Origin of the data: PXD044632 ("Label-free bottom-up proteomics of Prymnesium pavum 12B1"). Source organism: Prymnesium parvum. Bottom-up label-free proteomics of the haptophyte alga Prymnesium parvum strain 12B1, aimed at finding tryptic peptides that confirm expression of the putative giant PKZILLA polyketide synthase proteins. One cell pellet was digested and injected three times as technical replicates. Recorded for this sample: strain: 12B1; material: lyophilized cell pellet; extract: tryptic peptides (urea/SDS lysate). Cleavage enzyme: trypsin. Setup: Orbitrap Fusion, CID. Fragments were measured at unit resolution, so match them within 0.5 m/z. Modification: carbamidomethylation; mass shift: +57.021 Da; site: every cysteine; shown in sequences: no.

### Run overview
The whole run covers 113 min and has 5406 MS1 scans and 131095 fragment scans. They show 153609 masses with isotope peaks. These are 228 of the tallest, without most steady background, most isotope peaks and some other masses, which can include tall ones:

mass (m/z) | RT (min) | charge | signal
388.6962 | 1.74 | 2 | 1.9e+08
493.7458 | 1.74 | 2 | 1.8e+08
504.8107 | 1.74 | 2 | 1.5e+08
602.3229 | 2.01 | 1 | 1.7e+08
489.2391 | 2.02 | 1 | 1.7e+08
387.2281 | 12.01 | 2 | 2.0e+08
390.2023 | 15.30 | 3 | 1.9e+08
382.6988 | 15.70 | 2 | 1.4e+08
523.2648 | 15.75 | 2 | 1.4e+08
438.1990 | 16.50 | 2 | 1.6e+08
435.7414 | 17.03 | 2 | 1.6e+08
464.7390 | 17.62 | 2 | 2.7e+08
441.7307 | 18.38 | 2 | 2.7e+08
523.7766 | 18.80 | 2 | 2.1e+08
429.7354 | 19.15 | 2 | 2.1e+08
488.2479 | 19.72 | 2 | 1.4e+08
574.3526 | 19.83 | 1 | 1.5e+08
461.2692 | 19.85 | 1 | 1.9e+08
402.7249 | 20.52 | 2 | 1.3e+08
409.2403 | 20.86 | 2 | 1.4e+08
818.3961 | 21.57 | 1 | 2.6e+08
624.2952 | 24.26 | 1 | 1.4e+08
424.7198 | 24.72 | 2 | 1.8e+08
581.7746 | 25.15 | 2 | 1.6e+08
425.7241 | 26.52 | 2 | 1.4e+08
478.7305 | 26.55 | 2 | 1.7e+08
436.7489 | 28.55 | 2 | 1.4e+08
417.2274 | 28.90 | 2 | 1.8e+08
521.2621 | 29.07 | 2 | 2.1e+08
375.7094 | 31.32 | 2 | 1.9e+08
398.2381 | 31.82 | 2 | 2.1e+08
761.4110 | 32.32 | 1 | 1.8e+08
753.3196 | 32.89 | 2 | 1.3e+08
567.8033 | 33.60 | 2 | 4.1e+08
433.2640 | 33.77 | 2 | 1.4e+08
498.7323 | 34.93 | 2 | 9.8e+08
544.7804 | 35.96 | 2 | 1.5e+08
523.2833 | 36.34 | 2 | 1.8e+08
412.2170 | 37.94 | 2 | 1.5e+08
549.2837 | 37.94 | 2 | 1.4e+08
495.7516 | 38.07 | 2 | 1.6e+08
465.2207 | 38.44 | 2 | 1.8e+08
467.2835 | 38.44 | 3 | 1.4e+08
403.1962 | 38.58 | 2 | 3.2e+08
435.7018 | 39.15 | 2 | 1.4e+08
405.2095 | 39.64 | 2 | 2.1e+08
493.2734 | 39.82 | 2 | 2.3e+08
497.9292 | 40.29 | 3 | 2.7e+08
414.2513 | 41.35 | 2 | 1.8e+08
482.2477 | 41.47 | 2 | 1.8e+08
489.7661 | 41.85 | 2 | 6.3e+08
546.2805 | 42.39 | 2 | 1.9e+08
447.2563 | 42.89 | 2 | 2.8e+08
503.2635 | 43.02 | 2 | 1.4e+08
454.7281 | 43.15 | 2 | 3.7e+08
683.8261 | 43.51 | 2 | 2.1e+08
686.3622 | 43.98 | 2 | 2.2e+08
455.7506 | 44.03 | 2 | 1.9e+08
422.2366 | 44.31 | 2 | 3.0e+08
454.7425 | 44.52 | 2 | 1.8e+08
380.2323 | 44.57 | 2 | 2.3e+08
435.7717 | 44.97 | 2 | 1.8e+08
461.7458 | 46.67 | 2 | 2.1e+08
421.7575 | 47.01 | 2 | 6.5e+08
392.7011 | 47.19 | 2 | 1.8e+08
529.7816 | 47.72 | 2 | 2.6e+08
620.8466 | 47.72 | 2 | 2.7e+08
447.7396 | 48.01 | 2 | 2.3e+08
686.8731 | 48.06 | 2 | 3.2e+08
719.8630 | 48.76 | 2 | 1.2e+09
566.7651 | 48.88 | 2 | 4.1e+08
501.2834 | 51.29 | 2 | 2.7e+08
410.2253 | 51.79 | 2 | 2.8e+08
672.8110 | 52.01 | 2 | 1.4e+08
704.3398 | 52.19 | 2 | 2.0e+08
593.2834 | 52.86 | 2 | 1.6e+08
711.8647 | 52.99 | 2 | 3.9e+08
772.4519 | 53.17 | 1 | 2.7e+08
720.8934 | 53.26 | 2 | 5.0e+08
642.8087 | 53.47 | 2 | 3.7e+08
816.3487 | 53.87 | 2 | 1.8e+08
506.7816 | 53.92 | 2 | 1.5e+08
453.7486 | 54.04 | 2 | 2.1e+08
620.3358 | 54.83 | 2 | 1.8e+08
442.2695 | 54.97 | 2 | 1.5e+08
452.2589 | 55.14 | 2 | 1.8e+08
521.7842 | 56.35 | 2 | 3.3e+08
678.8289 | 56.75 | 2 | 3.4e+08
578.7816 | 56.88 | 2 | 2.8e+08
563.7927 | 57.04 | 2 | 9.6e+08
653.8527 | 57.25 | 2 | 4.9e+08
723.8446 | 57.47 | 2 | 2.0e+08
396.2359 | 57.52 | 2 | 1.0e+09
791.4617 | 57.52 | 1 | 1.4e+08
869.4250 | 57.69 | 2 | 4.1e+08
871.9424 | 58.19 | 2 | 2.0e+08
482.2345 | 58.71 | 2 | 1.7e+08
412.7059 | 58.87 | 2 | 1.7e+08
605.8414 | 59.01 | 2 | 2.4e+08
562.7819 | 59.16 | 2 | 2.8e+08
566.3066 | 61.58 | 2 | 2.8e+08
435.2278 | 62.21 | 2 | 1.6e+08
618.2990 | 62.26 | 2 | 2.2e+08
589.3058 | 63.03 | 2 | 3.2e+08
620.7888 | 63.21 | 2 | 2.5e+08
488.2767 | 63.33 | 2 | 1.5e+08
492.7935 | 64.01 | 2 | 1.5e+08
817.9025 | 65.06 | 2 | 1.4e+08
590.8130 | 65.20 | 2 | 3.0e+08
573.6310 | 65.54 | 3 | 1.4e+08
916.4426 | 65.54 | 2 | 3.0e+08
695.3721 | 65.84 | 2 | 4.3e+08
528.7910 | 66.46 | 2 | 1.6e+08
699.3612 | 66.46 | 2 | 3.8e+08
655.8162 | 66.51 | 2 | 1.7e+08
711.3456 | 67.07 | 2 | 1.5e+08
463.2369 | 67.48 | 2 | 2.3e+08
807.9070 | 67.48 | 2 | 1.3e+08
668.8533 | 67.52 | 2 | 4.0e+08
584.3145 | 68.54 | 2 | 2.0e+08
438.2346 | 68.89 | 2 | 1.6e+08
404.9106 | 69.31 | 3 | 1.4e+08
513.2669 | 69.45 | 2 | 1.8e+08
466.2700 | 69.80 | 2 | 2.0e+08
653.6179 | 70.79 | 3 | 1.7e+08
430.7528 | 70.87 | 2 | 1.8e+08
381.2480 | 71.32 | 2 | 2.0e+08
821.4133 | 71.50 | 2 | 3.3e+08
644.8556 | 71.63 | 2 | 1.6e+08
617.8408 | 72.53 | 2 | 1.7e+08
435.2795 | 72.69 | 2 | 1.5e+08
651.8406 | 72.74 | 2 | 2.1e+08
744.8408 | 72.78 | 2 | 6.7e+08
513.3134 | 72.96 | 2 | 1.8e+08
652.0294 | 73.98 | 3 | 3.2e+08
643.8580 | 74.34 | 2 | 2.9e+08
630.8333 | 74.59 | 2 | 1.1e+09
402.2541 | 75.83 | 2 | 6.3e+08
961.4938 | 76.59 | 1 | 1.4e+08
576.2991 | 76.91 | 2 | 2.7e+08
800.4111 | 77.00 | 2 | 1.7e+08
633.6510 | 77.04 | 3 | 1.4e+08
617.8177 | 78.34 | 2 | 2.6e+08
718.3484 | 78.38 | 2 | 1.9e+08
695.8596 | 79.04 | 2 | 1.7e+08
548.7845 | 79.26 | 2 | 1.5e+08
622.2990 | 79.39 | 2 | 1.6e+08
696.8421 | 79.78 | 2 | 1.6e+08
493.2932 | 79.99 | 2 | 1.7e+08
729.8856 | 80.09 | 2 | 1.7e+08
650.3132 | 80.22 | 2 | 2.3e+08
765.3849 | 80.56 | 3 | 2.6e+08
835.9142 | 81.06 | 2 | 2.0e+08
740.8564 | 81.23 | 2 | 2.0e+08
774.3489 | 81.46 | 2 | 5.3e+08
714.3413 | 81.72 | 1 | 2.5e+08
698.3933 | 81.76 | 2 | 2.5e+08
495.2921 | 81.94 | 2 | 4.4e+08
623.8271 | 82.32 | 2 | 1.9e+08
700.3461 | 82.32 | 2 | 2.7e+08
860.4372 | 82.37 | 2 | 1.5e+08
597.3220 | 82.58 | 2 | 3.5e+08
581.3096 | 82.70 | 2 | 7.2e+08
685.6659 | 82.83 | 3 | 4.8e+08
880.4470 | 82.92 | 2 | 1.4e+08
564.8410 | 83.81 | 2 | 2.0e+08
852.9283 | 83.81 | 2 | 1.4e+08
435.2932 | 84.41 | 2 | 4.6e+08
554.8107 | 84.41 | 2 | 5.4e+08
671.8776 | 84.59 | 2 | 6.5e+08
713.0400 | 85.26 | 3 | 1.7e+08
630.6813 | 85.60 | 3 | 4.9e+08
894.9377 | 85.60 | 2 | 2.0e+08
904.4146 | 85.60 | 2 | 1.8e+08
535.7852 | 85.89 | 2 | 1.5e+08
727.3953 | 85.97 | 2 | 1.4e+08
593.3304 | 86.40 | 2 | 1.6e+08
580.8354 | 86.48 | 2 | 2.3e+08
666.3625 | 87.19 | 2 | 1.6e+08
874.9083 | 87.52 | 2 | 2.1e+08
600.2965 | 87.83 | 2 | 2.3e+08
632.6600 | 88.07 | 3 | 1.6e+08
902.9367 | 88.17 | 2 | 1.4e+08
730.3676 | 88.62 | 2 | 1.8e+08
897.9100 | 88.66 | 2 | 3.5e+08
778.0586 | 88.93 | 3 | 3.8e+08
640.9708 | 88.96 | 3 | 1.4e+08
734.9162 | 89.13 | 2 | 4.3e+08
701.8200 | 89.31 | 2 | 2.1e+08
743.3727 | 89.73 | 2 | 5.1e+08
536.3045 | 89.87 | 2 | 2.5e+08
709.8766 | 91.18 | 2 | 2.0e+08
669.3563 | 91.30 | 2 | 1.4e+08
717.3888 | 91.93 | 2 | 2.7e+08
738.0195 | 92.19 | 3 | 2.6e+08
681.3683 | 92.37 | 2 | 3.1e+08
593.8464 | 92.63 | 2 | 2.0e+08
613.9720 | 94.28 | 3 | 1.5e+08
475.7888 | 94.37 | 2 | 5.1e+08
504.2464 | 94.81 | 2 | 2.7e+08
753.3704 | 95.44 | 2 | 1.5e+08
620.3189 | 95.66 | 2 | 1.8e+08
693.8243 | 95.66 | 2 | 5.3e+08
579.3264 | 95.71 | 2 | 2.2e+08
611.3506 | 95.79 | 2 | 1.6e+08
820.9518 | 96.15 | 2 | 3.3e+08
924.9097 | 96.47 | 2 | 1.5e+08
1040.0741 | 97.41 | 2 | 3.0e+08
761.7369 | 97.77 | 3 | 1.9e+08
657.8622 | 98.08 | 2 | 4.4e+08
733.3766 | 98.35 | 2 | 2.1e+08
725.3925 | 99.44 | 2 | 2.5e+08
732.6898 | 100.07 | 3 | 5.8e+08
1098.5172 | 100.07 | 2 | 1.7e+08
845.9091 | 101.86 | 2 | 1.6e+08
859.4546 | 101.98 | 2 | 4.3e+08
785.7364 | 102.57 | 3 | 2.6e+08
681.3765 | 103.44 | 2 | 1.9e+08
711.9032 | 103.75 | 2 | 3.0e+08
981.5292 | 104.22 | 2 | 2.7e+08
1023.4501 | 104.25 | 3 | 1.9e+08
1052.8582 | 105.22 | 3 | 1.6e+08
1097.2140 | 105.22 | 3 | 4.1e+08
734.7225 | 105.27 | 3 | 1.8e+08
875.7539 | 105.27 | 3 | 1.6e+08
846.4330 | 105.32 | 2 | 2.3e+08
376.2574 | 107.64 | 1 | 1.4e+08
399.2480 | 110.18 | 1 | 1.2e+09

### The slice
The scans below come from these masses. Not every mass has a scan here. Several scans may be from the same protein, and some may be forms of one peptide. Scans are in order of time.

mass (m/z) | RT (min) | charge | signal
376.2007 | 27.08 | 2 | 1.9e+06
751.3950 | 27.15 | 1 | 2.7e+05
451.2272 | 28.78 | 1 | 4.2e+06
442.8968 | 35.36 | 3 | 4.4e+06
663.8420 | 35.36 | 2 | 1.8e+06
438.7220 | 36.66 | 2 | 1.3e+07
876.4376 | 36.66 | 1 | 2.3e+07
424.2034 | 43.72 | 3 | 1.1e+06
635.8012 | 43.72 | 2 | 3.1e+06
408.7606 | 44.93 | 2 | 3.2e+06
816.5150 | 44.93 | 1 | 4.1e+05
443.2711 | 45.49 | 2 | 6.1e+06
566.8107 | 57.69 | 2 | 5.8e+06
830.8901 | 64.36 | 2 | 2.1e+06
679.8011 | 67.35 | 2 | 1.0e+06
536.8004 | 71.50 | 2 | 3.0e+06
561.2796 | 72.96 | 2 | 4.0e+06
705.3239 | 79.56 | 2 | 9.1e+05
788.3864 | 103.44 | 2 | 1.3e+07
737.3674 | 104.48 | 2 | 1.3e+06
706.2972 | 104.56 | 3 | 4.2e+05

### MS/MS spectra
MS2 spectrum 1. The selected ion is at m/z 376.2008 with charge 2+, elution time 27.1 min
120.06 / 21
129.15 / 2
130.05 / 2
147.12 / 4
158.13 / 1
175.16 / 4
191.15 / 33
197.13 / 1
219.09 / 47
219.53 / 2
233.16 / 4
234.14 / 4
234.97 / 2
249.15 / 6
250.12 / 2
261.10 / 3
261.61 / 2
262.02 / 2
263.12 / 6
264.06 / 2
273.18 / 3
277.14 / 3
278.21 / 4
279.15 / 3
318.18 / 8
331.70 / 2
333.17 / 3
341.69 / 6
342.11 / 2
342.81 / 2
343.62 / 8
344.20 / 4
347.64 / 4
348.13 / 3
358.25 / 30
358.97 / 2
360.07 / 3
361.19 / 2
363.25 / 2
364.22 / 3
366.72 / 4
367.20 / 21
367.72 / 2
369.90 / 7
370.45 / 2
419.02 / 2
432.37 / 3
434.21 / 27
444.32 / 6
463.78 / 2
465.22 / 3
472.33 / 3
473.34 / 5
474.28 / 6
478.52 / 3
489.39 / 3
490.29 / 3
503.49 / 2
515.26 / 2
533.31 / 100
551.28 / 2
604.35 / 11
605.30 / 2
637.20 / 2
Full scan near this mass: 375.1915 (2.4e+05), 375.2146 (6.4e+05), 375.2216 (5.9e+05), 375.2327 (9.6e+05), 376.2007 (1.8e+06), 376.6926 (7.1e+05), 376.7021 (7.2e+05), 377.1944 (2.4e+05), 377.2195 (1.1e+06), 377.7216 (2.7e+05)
Peptide call: FAVTADK [high]
From: DOMON domain-containing protein (AB1Y20_015661, A0AB34K0V8)
Peak identities: y1 147.12; y3 333.17; y4 434.21; y5 533.31; y6 604.35; b2 219.09; b3 318.18; b5 490.29; y1-H2O 129.15; y1-NH3 130.05; b5-H2O 472.33; a2 191.15; precursor-H2O 2+ 367.20

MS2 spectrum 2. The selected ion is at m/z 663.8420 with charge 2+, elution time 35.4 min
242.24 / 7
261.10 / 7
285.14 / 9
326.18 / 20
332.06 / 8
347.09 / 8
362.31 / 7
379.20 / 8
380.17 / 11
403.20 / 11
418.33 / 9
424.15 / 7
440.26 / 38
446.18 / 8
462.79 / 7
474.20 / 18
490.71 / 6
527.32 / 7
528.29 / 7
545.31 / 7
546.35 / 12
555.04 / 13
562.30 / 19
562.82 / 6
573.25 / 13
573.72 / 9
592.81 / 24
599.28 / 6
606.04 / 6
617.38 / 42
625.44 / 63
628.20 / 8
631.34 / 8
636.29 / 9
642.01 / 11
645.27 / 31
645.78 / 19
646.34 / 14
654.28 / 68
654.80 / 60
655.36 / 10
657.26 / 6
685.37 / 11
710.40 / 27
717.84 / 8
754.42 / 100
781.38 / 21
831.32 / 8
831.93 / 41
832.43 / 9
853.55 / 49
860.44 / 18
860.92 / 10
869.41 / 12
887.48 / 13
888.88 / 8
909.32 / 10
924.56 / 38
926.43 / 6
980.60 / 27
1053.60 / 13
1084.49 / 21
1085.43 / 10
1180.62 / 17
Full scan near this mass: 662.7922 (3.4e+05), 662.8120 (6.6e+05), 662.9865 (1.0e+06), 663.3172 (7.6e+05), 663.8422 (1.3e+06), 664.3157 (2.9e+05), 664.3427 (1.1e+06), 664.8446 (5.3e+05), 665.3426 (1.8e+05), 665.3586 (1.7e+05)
Peptide call: AAMEAVHAQTGLK [very high]
From: Anoctamin transmembrane domain-containing protein (AB1Y20_013285, A0AB34INU6)
Peak identities: y4 418.33; y5 546.35; y6 617.38; y7 754.42; y8 853.55; y9 924.56; y9 2+ 462.79; y10 1053.60; y10 2+ 527.32; y11 2+ 592.81; b4 403.20; b5 474.20; b6 573.25; b7 710.40; b8 781.38; b9 909.32; b12 1180.62; y2-H2O 242.24; y6-H2O 599.28; a5 446.18; a6 545.31; precursor-H2O 2+ 654.80

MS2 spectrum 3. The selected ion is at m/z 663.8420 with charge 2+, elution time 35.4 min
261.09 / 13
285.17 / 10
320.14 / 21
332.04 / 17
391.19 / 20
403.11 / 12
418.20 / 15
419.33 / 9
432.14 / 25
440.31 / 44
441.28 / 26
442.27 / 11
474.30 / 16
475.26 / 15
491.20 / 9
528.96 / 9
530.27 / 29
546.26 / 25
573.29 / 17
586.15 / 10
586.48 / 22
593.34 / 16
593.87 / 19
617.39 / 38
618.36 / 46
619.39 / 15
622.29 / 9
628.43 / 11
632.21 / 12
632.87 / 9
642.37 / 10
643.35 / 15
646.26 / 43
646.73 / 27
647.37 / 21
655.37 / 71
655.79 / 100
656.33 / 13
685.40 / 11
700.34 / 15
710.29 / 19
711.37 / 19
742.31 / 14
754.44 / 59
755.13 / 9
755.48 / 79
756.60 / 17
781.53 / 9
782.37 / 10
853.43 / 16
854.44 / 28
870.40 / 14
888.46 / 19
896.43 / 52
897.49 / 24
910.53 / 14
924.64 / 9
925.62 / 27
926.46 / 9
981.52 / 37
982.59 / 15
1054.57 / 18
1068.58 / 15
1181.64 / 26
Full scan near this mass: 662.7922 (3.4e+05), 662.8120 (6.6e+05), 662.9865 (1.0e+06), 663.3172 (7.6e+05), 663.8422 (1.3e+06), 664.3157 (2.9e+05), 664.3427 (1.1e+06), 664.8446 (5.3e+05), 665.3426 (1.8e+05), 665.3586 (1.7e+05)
Same precursor as scan 2 and at about the same time. Recurring here: that scan's b7, b8, y4, y5, y6, y7, y8 and y9.
Peptide call: AAMEAVHAQTGLK [very high]
From: Anoctamin transmembrane domain-containing protein (AB1Y20_013285, A0AB34INU6)
Peak identities: y4 418.20; y5 546.26; y6 617.39; y7 754.44; y8 853.43; y9 924.64; y12 2+ 628.43; b4 403.11; b5 474.30; b6 573.29; b7 710.29; b8 781.53; precursor-NH3 2+ 655.79

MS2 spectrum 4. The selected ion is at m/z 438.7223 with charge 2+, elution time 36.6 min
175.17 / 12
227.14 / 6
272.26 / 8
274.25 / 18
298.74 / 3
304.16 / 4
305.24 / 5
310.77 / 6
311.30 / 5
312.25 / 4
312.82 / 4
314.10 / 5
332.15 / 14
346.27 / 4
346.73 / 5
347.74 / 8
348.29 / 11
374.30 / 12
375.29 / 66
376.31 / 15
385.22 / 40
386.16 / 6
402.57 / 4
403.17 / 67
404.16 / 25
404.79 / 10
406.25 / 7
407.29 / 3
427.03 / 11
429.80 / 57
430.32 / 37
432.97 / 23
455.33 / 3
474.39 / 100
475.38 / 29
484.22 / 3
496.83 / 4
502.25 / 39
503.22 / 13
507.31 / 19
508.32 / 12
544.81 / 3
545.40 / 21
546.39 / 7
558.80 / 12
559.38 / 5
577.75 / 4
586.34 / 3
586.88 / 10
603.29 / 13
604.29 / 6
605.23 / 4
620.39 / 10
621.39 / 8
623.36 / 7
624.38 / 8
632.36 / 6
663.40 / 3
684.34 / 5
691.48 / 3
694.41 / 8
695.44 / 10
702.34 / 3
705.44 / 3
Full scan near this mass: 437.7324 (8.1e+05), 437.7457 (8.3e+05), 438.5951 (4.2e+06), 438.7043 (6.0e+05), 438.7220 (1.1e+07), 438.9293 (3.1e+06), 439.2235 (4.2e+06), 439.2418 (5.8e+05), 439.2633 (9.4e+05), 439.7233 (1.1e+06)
Peptide call: [Acetyl]-SDSAVTVR [very high]
From: 40S ribosomal protein S24 (AB1Y20_023700, A0AB34JE68)
Peak identities: y1 175.17; y2 274.25; y3 375.29; y4 474.39; y5 545.40; y6 632.36; y7 2+ 374.30; b3 332.15; b4 403.17; b5 502.25; b6 603.29; b7 702.34; b2-H2O 227.14; b3-H2O 314.10; b4-H2O 385.22; b5-H2O 484.22; b7-H2O 684.34; a3 304.16; precursor-H2O 2+ 429.80; y3 isotope 376.31; b4-H2O isotope 386.16; b4 isotope 404.16; y4 isotope 475.38; b5 isotope 503.22; y5 isotope 546.39; b6 isotope 604.29

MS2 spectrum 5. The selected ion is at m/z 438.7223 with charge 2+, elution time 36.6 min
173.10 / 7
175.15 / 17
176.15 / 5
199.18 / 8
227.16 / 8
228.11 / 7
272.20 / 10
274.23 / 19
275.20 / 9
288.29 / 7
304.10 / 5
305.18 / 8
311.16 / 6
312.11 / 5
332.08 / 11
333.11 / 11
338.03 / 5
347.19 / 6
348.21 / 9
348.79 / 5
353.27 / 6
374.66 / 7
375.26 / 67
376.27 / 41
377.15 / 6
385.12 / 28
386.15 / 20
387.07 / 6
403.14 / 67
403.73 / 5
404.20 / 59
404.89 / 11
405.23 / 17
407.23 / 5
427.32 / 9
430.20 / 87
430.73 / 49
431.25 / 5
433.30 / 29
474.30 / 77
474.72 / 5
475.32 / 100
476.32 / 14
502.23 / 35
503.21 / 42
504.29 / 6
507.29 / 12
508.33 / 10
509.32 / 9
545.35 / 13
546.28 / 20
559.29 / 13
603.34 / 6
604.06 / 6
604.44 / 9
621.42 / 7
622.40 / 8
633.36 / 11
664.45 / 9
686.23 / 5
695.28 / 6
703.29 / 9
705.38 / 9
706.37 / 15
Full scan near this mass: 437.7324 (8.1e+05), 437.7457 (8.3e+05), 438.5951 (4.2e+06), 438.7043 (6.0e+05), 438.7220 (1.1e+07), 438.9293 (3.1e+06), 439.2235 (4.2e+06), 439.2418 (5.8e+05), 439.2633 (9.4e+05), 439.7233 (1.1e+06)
Same precursor as scan 4 and at about the same time. Recurring here: that scan's b4, b5, b6, y1, y2, y3, y4 and y5.
Peptide call: [Acetyl]-SDSAVTVR [very high]
From: 40S ribosomal protein S24 (AB1Y20_023700, A0AB34JE68)
Peak identities: y1 175.15; y2 274.23; y3 375.26; y4 474.30; y5 545.35; b3 332.08; b4 403.14; b5 502.23; b6 603.34; b2-H2O 227.16; b4-H2O 385.12; a3 304.10; precursor-H2O 2+ 430.20

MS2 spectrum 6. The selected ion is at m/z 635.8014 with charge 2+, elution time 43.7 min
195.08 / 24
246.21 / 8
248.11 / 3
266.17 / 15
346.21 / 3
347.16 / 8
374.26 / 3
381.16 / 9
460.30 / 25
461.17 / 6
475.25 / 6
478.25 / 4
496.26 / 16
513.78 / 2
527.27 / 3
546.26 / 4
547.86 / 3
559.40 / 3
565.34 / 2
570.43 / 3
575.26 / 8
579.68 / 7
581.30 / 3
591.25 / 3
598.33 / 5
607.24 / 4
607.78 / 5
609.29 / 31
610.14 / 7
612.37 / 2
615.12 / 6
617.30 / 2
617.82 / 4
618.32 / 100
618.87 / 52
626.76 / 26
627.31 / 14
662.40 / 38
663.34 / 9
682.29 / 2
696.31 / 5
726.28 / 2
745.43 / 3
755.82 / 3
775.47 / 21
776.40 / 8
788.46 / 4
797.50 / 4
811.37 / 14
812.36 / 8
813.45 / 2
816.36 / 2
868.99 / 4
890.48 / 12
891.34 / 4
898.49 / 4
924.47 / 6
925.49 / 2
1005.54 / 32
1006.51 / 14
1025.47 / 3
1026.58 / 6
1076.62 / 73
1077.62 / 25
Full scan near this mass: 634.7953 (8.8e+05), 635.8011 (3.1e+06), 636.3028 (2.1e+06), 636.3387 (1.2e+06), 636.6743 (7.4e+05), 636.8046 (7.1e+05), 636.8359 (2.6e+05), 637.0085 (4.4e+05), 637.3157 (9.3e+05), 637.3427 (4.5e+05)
Peptide call: GHADDISDLTAR [very high]
From: Anoctamin transmembrane domain-containing protein (AB1Y20_013285, A0AB34INU6)
Peak identities: y2 246.21; y3 347.16; y4 460.30; y5 575.26; y6 662.40; y7 775.47; y8 890.48; y9 1005.54; y10 1076.62; b2 195.08; b3 266.17; b4 381.16; b5 496.26; b6 609.29; b7 696.31; b8 811.37; b9 924.47; b10 1025.47; b3-H2O 248.11; b5-H2O 478.25; b6-H2O 591.25; a6 581.30; precursor-H2O 2+ 626.76; y4 isotope 461.17; b6 isotope 610.14; y6 isotope 663.34; y7 isotope 776.40; b8 isotope 812.36; y8 isotope 891.34; b9 isotope 925.49; y9 isotope 1006.51; y10 isotope 1077.62

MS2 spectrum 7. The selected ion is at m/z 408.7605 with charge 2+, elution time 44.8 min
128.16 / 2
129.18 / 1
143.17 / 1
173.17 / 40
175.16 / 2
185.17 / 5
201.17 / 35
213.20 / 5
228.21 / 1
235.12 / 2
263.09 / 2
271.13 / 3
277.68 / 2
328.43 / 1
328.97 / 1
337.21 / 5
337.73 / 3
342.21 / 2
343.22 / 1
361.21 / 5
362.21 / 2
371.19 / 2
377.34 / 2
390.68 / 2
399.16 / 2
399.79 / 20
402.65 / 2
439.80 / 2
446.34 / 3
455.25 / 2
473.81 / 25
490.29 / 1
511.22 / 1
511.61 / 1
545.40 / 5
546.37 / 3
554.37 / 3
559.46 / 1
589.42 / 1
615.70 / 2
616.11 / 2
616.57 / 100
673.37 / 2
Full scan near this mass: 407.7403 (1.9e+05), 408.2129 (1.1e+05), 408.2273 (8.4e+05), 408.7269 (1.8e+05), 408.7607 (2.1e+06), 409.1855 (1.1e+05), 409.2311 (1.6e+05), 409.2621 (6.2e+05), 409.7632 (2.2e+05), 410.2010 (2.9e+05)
Peptide call: TVGLTVVK [high]
From: Anoctamin transmembrane domain-containing protein (AB1Y20_013285, A0AB34INU6)
Peak identities: y4 446.34; y6 616.57; b2 201.17; a2 173.17; precursor-H2O 2+ 399.79

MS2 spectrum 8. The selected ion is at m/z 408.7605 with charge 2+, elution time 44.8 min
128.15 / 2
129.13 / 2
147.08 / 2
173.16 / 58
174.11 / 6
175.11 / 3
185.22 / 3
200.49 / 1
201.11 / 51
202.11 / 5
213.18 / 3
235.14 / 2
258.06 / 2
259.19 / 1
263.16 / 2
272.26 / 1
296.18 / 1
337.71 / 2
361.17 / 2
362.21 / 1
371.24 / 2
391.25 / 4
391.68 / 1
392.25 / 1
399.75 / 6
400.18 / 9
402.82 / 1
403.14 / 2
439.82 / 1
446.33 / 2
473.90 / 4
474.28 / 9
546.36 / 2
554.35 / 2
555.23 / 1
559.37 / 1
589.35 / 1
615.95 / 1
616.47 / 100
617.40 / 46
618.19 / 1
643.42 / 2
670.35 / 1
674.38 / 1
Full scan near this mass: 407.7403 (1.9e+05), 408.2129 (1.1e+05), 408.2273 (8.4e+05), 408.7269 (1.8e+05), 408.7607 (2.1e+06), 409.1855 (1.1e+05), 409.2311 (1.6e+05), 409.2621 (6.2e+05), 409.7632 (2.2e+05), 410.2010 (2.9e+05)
Peptide call: TVGLTVVK [high]
From: Anoctamin transmembrane domain-containing protein (AB1Y20_013285, A0AB34INU6)
Peak identities: y1 147.08; y6 616.47; b2 201.11; b4 371.24; a2 173.16; precursor-H2O 2+ 399.75; y6 isotope 617.40

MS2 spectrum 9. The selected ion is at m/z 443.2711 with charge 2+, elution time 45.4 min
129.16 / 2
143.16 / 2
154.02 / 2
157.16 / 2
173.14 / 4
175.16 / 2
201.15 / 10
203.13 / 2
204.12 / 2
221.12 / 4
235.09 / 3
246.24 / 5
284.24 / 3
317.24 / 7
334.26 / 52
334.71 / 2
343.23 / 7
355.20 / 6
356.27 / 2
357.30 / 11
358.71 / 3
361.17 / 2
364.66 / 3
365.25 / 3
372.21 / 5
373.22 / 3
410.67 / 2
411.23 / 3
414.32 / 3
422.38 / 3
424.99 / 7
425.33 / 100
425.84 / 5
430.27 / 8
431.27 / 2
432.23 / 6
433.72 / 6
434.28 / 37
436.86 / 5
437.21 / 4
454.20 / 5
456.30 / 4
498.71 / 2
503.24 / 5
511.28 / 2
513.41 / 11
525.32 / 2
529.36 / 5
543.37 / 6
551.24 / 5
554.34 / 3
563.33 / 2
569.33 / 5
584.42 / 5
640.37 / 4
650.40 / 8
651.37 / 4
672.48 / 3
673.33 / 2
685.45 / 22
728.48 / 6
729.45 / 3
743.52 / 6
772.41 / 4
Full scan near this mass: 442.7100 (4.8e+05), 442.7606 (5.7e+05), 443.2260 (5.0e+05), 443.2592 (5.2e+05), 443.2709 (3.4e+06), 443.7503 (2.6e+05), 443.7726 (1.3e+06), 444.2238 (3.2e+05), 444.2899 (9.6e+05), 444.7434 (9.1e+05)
Peptide call: LSTAGVPLK [very high]
From: DOMON domain-containing protein (AB1Y20_015661, A0AB34K0V8)
Peak identities: y3 357.30; y4 456.30; y5 513.41; y6 584.42; y7 685.45; y8 772.41; b2 201.15; b5 430.27; b6 529.36; y1-H2O 129.16; y7-H2O 2+ 334.26; b3-H2O 284.24; b4-H2O 355.20; b6-H2O 511.28; a2 173.14; precursor-H2O 2+ 434.28; b4-H2O isotope 356.27; b5 isotope 431.27

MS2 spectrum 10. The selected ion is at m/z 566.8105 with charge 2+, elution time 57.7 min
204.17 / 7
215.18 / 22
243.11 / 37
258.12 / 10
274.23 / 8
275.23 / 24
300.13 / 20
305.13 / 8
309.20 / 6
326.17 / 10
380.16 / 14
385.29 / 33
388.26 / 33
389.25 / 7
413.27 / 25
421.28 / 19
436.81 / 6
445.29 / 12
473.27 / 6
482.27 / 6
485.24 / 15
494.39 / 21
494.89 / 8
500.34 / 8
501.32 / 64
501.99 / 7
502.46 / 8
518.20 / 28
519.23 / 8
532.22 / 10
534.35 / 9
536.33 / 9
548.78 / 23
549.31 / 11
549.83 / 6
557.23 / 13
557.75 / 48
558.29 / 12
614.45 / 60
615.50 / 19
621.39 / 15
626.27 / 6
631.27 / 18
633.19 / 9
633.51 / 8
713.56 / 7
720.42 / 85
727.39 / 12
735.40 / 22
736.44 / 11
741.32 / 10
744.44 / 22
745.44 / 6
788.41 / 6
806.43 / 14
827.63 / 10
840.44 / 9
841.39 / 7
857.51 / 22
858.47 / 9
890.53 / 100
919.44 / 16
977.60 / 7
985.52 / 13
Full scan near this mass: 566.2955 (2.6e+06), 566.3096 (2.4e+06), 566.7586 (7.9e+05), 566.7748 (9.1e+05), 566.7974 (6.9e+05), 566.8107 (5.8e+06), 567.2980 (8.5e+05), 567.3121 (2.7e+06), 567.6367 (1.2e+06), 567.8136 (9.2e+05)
Peptide call: LEGLSTSGALGK [moderate]; alternatively LEGLSTSGLAGK [very low]
From: DOMON domain-containing protein (AB1Y20_015661, A0AB34K0V8), if the peptide is right
Peak identities, assuming the first: y2 204.17; y4 388.26; y5 445.29; y6 532.22; y7 633.51; y8 720.42; y10 890.53; b2 243.11; b3 300.13; b4 413.27; b5 500.34; y10-H2O 2+ 436.81; y11-H2O 2+ 501.32; b5-H2O 482.27; b8-H2O 727.39; a2 215.18; a4 385.29; a9 788.41; precursor-H2O 2+ 557.75; y4 isotope 389.25

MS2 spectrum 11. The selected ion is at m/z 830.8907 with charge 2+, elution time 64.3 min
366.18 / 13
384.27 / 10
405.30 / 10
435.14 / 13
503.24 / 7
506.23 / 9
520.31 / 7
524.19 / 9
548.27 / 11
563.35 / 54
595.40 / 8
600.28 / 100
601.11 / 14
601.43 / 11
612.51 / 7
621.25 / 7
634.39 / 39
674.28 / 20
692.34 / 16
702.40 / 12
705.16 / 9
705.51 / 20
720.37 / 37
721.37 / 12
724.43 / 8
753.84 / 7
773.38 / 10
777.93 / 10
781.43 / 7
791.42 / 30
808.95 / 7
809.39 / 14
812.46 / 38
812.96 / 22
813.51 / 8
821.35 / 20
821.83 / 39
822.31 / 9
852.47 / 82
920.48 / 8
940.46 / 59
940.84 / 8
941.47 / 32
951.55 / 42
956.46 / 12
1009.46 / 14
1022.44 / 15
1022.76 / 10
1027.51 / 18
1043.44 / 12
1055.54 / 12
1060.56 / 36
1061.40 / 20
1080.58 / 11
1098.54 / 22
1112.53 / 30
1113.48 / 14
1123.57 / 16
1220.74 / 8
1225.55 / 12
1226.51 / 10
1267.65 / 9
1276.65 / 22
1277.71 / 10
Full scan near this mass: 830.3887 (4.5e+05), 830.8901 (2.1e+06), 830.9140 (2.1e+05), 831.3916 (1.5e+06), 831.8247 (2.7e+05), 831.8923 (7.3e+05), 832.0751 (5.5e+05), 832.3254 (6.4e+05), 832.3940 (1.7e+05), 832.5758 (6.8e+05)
Peptide call: EYTGSTAVFAAGTTER [very high]
From: DOMON domain-containing protein (AB1Y20_015661, A0AB34K0V8)
Peak identities: y3 405.30; y4 506.23; y5 563.35; y6 634.39; y7 705.51; y8 852.47; y9 951.55; y10 1022.44; y11 1123.57; y13 1267.65; b8 809.39; b9 956.46; b10 1027.51; b11 1098.54; b5-H2O 520.31; b6-H2O 621.25; b7-H2O 692.34; b8-H2O 791.42; b10-H2O 1009.46; b11-H2O 1080.58; a3 366.18; a8 781.43; precursor-H2O 2+ 821.83

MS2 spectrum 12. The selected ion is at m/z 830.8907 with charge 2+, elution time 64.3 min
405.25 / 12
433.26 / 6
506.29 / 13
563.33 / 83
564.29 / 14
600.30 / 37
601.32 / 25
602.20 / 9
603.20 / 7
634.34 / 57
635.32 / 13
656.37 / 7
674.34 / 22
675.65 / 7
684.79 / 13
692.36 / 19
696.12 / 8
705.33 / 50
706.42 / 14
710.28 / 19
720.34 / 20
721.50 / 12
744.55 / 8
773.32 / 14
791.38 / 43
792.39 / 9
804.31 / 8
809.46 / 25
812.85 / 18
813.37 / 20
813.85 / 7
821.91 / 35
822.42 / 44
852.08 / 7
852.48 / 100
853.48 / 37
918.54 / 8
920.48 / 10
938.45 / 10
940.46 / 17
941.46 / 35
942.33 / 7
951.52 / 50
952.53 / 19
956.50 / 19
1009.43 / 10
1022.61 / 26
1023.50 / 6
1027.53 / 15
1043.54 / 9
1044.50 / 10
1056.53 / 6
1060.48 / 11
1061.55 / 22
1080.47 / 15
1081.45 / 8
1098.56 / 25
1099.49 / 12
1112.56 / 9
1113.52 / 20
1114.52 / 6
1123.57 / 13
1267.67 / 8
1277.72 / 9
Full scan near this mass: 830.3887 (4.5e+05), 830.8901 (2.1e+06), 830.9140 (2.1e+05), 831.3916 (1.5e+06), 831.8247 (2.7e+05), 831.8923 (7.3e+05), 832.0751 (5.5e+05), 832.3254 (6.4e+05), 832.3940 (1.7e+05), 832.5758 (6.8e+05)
Same precursor as scan 11 and at about the same time. Shared peaks include scan 11's y5, y6, y7, y8, y9, y10, y11 and y13.
Peptide call: EYTGSTAVFAAGTTER [very high]
From: DOMON domain-containing protein (AB1Y20_015661, A0AB34K0V8)
Peak identities: y3 405.25; y4 506.29; y5 563.33; y6 634.34; y7 705.33; y8 852.48; y9 951.52; y10 1022.61; y11 1123.57; y13 1267.67; b7 710.28; b8 809.46; b9 956.50; b10 1027.53; b11 1098.56; b4-H2O 433.26; b7-H2O 692.36; b8-H2O 791.38; b9-H2O 938.45; b10-H2O 1009.43; b11-H2O 1080.47; precursor-H2O 2+ 821.91; y5 isotope 564.29; y6 isotope 635.32; y7 isotope 706.42; b8-H2O isotope 792.39; y8 isotope 853.48; y9 isotope 952.53; y10 isotope 1023.50; b11-H2O isotope 1081.45; b11 isotope 1099.49

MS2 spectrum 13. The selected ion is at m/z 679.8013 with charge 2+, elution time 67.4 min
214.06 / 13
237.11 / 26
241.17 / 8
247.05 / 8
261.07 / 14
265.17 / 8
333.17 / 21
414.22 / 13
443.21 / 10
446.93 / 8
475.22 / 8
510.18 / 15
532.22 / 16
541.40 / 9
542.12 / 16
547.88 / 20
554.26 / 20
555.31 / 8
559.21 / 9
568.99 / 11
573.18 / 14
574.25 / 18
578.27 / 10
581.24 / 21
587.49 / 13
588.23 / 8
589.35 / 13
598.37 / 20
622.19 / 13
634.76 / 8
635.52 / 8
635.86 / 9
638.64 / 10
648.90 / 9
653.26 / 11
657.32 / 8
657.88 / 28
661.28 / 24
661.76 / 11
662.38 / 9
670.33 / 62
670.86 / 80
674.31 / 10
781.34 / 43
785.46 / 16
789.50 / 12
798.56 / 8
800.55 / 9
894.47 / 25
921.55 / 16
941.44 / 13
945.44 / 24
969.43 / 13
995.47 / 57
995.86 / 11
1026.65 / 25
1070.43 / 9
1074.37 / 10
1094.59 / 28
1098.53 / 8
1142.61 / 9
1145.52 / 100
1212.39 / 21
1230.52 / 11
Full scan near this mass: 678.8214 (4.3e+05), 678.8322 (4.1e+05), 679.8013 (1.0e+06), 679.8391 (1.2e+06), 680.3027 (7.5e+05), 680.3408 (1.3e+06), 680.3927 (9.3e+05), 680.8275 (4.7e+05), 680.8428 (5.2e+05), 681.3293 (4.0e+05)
Peptide call: NVAECYDFVGGK [very high]
From: Anoctamin transmembrane domain-containing protein (AB1Y20_013285, A0AB34INU6)
Peak identities: y3 261.07; y7 785.46; y8 945.44; y9 1074.37; y10 1145.52; b2 214.06; b4 414.22; b5 574.25; b9 1098.53; b11 1212.39; a9 1070.43; precursor-H2O 2+ 670.86

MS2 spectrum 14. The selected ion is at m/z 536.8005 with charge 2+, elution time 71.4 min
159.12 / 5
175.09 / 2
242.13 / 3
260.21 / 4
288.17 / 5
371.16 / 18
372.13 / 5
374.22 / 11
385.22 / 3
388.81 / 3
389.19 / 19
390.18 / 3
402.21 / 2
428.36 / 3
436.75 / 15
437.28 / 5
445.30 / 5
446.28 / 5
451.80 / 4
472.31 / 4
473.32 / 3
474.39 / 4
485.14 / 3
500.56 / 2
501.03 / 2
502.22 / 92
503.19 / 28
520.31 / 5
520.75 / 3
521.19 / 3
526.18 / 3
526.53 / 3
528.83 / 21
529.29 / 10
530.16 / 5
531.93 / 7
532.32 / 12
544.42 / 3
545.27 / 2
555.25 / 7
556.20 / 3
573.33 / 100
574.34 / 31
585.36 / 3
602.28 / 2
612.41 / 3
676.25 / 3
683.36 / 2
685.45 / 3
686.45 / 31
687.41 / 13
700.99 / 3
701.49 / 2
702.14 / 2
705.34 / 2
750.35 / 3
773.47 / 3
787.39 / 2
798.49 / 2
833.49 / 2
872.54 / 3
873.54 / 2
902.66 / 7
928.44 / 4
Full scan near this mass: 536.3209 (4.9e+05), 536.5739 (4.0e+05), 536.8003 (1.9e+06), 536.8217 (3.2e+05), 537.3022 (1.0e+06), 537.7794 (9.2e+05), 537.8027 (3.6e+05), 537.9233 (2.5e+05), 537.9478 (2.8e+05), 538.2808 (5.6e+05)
Peptide call: EAVLSADVLR [moderate]
From: Uncharacterized protein (AB1Y20_009710, A0AB34K559), if the peptide is right
Peak identities: y1 175.09; y2 288.17; y4 502.22; y5 573.33; y7 773.47; y8 872.54; y8 2+ 436.75; b7 686.45; y5-H2O 555.25; a4 385.22; y4 isotope 503.19; y5 isotope 574.34; b7 isotope 687.41; y8 isotope 873.54

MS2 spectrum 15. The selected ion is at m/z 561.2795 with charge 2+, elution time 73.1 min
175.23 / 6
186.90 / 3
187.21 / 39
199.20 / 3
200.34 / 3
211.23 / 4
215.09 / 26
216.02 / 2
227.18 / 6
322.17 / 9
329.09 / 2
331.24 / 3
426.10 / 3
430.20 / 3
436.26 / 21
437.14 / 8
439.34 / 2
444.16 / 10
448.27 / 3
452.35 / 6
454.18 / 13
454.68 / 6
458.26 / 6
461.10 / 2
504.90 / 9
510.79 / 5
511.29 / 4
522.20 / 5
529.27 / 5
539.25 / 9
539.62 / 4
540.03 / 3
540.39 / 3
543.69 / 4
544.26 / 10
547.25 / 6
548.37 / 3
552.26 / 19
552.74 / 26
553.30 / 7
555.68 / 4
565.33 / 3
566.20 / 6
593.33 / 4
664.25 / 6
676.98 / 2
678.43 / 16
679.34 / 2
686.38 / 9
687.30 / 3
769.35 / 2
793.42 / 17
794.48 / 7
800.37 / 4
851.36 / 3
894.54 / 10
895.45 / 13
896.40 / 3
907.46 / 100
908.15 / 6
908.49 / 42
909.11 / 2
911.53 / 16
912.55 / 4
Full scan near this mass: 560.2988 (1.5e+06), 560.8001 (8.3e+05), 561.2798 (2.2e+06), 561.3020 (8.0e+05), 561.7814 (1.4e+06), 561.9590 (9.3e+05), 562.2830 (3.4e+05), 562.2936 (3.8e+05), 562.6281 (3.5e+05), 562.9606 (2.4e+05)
Peptide call: TLNDLENFR [very high]
From: Anoctamin transmembrane domain-containing protein (AB1Y20_013285, A0AB34INU6)
Peak identities: y1 175.23; y2 322.17; y3 436.26; y4 565.33; y5 678.43; y6 793.42; y7 907.46; y7 2+ 454.18; y8 2+ 510.79; b2 215.09; b4 444.16; b6 686.38; b7 800.37; y4-H2O 547.25; b5-H2O 539.25; a2 187.21; precursor-H2O 2+ 552.26; y3 isotope 437.14; y5 isotope 679.34; b6 isotope 687.30; y6 isotope 794.48

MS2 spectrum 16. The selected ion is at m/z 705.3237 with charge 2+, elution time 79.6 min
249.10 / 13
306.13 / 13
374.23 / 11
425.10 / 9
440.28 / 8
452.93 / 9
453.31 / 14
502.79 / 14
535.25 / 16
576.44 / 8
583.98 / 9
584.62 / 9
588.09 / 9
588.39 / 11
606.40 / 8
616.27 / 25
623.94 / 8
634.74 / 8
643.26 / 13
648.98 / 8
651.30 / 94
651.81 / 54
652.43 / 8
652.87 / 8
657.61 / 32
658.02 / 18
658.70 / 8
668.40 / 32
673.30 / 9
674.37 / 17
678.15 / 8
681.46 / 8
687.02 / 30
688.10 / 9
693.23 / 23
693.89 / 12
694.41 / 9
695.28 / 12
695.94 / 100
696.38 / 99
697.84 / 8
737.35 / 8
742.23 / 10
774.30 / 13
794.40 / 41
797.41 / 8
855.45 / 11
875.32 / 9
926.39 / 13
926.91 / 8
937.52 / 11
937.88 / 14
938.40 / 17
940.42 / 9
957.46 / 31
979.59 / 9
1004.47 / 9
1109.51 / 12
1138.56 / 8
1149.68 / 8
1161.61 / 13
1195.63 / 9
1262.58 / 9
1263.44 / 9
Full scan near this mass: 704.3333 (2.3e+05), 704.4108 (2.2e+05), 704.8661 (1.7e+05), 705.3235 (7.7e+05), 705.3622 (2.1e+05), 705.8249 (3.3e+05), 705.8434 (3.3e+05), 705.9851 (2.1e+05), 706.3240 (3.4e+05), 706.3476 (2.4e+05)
Peptide call: [Gln->pyro-Glu]-QHGFYGSDGAFIK [very high]
From: Anoctamin transmembrane domain-containing protein (AB1Y20_013285, A0AB34INU6)
Peak identities: y5 535.25; y7 737.35; y8 794.40; y9 957.46; y11 1161.61; b2 249.10; b3 306.13; b4 453.31; b5 616.27; b6 673.30; b8 875.32; y9-NH3 940.42; b7-H2O 742.23; a4 425.10; precursor-H2O 2+ 695.94

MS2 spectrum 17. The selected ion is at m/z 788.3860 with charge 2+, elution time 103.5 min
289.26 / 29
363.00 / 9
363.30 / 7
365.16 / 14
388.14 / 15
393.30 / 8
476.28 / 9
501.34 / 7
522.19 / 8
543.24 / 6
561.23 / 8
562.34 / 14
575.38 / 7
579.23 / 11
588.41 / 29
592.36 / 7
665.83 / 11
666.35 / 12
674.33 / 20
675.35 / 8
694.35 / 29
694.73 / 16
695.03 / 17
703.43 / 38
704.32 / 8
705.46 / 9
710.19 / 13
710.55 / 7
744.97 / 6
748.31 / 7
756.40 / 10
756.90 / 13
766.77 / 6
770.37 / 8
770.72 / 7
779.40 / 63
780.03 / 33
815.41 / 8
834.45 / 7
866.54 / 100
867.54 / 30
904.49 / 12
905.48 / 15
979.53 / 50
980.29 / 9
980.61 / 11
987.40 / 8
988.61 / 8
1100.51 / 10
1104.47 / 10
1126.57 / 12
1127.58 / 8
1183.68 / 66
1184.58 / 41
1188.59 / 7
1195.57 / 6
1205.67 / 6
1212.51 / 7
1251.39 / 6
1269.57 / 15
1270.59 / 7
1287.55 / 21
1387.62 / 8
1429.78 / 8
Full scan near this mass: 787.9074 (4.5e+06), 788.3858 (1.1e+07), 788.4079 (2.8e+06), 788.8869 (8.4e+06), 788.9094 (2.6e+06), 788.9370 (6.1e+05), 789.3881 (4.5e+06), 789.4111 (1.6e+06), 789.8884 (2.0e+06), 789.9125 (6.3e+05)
Peptide call: STGFGM[Oxidation]IYDSLVAAK [very high]
From: 40S ribosomal protein S24 (AB1Y20_023700, A0AB34JE68)
Peak identities: y3 289.26; y4 388.14; y5 501.34; y6 588.41; y7 703.43; y8 866.54; y9 979.53; y10 1126.57; y11 1183.68; y11 2+ 592.36; y12 2+ 665.83; y13 1387.62; y13 2+ 694.35; y14 2+ 744.97; b4 393.30; b7 710.19; b11 1188.59; b12 1287.55; b14 1429.78; b6-H2O 579.23; b12-H2O 1269.57; a4 365.16; precursor-H2O 2+ 779.40; y7 isotope 704.32; y8 isotope 867.54; y10 isotope 1127.58; y11 isotope 1184.58; b12-H2O isotope 1270.59

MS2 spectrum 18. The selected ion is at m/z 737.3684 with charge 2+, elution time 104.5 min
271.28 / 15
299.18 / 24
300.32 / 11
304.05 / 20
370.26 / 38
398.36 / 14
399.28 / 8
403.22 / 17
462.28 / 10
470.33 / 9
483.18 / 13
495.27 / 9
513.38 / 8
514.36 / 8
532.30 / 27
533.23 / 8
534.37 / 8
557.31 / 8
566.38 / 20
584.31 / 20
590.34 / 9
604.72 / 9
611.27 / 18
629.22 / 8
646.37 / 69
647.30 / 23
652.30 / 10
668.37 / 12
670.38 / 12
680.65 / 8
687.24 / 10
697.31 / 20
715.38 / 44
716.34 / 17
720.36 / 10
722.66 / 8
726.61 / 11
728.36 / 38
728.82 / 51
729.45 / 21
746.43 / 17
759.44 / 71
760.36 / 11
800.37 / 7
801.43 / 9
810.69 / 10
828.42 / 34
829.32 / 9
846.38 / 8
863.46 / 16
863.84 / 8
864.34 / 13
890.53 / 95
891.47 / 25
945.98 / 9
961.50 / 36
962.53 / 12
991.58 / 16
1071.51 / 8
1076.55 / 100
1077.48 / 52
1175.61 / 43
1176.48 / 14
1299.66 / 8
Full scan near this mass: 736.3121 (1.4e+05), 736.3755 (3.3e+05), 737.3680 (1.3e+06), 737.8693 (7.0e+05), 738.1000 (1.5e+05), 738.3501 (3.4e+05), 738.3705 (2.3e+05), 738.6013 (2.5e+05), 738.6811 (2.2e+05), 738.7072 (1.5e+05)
Peptide call: GLGAVDAMLNEVER [very high]
From: N-acetyltransferase domain-containing protein (AB1Y20_015432, A0AB34K0W6)
Peak identities: y2 304.05; y3 403.22; y4 532.30; y5 646.37; y6 759.44; y7 890.53; y8 961.50; y9 1076.55; y10 1175.61; y12 2+ 652.30; b4 299.18; b5 398.36; b6 513.38; b7 584.31; b8 715.38; b9 828.42; b11 1071.51; b13 1299.66; y4-H2O 514.36; b6-H2O 495.27; b7-H2O 566.38; b8-H2O 697.31; a4 271.28; a5 370.26; a9 800.37; precursor-H2O 2+ 728.82; y4 isotope 533.23; y5 isotope 647.30; b8 isotope 716.34; y6 isotope 760.36; b9 isotope 829.32; y7 isotope 891.47; y8 isotope 962.53; y9 isotope 1077.48; y10 isotope 1176.48

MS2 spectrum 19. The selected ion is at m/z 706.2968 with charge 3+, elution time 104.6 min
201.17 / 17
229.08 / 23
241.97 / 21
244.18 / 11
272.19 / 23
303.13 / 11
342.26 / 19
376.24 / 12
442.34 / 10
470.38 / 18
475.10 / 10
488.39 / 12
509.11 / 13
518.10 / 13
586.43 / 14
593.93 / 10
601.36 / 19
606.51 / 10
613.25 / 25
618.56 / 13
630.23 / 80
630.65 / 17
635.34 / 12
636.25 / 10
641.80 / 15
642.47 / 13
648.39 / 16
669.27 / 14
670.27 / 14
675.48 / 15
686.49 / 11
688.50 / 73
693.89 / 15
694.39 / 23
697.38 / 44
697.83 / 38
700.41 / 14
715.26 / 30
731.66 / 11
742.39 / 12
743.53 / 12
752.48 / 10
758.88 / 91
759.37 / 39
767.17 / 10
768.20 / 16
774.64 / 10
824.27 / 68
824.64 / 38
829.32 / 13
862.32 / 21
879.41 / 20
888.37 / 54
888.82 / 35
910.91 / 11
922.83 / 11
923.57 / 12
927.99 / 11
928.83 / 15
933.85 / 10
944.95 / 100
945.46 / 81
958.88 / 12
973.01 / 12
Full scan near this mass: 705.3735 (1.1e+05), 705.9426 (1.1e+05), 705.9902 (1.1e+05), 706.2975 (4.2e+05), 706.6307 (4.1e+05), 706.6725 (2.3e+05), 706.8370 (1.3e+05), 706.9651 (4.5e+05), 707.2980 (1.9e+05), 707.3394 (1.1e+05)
Peptide call: DILQMSFDDGSHMACSFR [high]
From: DOMON domain-containing protein (AB1Y20_015661, A0AB34K0V8)
Peak identities: y11 2+ 641.80; y12 2+ 715.26; y13 2+ 758.88; y14 2+ 824.27; y15 2+ 888.37; y16 2+ 944.95; b2 229.08; b3 342.26; b4 470.38; b5 601.36; b6 688.50; a2 201.17; precursor-H2O 3+ 700.41

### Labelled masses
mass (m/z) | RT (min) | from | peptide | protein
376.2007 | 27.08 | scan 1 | FAVTADK | DOMON domain-containing protein (A0AB34K0V8)
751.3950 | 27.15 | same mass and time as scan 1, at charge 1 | FAVTADK | DOMON domain-containing protein (A0AB34K0V8)
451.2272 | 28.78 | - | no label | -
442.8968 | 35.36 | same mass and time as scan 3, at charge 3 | AAMEAVHAQTGLK | Anoctamin transmembrane domain-containing protein (A0AB34INU6)
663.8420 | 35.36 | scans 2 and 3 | AAMEAVHAQTGLK | Anoctamin transmembrane domain-containing protein (A0AB34INU6)
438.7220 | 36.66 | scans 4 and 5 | [Acetyl]-SDSAVTVR | 40S ribosomal protein S24 (A0AB34JE68)
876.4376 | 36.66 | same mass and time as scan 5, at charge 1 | [Acetyl]-SDSAVTVR | 40S ribosomal protein S24 (A0AB34JE68)
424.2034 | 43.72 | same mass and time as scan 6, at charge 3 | GHADDISDLTAR | Anoctamin transmembrane domain-containing protein (A0AB34INU6)
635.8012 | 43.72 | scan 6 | GHADDISDLTAR | Anoctamin transmembrane domain-containing protein (A0AB34INU6)
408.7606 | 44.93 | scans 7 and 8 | TVGLTVVK | Anoctamin transmembrane domain-containing protein (A0AB34INU6)
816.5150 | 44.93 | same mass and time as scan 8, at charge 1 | TVGLTVVK | Anoctamin transmembrane domain-containing protein (A0AB34INU6)
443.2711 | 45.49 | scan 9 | LSTAGVPLK | DOMON domain-containing protein (A0AB34K0V8)
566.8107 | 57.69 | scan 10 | LEGLSTSGALGK (uncertain) | DOMON domain-containing protein (A0AB34K0V8), if the peptide is right
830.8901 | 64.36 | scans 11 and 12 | EYTGSTAVFAAGTTER | DOMON domain-containing protein (A0AB34K0V8)
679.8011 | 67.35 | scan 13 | NVAECYDFVGGK | Anoctamin transmembrane domain-containing protein (A0AB34INU6)
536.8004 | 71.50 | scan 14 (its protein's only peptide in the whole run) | EAVLSADVLR (uncertain) | Uncharacterized protein (A0AB34K559), if the peptide is right (rests on one peptide)
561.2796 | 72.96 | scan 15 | TLNDLENFR | Anoctamin transmembrane domain-containing protein (A0AB34INU6)
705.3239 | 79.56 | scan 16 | [Gln->pyro-Glu]-QHGFYGSDGAFIK | Anoctamin transmembrane domain-containing protein (A0AB34INU6)
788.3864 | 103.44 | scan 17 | STGFGM[Oxidation]IYDSLVAAK | 40S ribosomal protein S24 (A0AB34JE68)
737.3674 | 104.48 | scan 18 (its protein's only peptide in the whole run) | GLGAVDAMLNEVER | N-acetyltransferase domain-containing protein (A0AB34K0W6) (rests on one peptide)
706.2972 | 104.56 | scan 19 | DILQMSFDDGSHMACSFR | DOMON domain-containing protein (A0AB34K0V8)

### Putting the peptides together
- Scans 1, 9, 11, 12 and 19: 4 peptides of DOMON domain-containing protein (AB1Y20_015661, A0AB34K0V8). These scans cover residues 142-159, 246-254, 387-393 and 415-430 of its 501 residues. Scan 10 may belong here too.
- Scans 2, 3, 6, 7, 8, 13, 15 and 16: 6 peptides of Anoctamin transmembrane domain-containing protein (AB1Y20_013285, A0AB34INU6). These scans cover residues 52-64, 81-92, 105-112, 381-393, 483-491 and 832-843 of its 1060 residues.
- Scans 4, 5 and 17: 2 peptides of 40S ribosomal protein S24 (AB1Y20_023700, A0AB34JE68). These scans cover residues 2-9 and 71-85 of its 132 residues.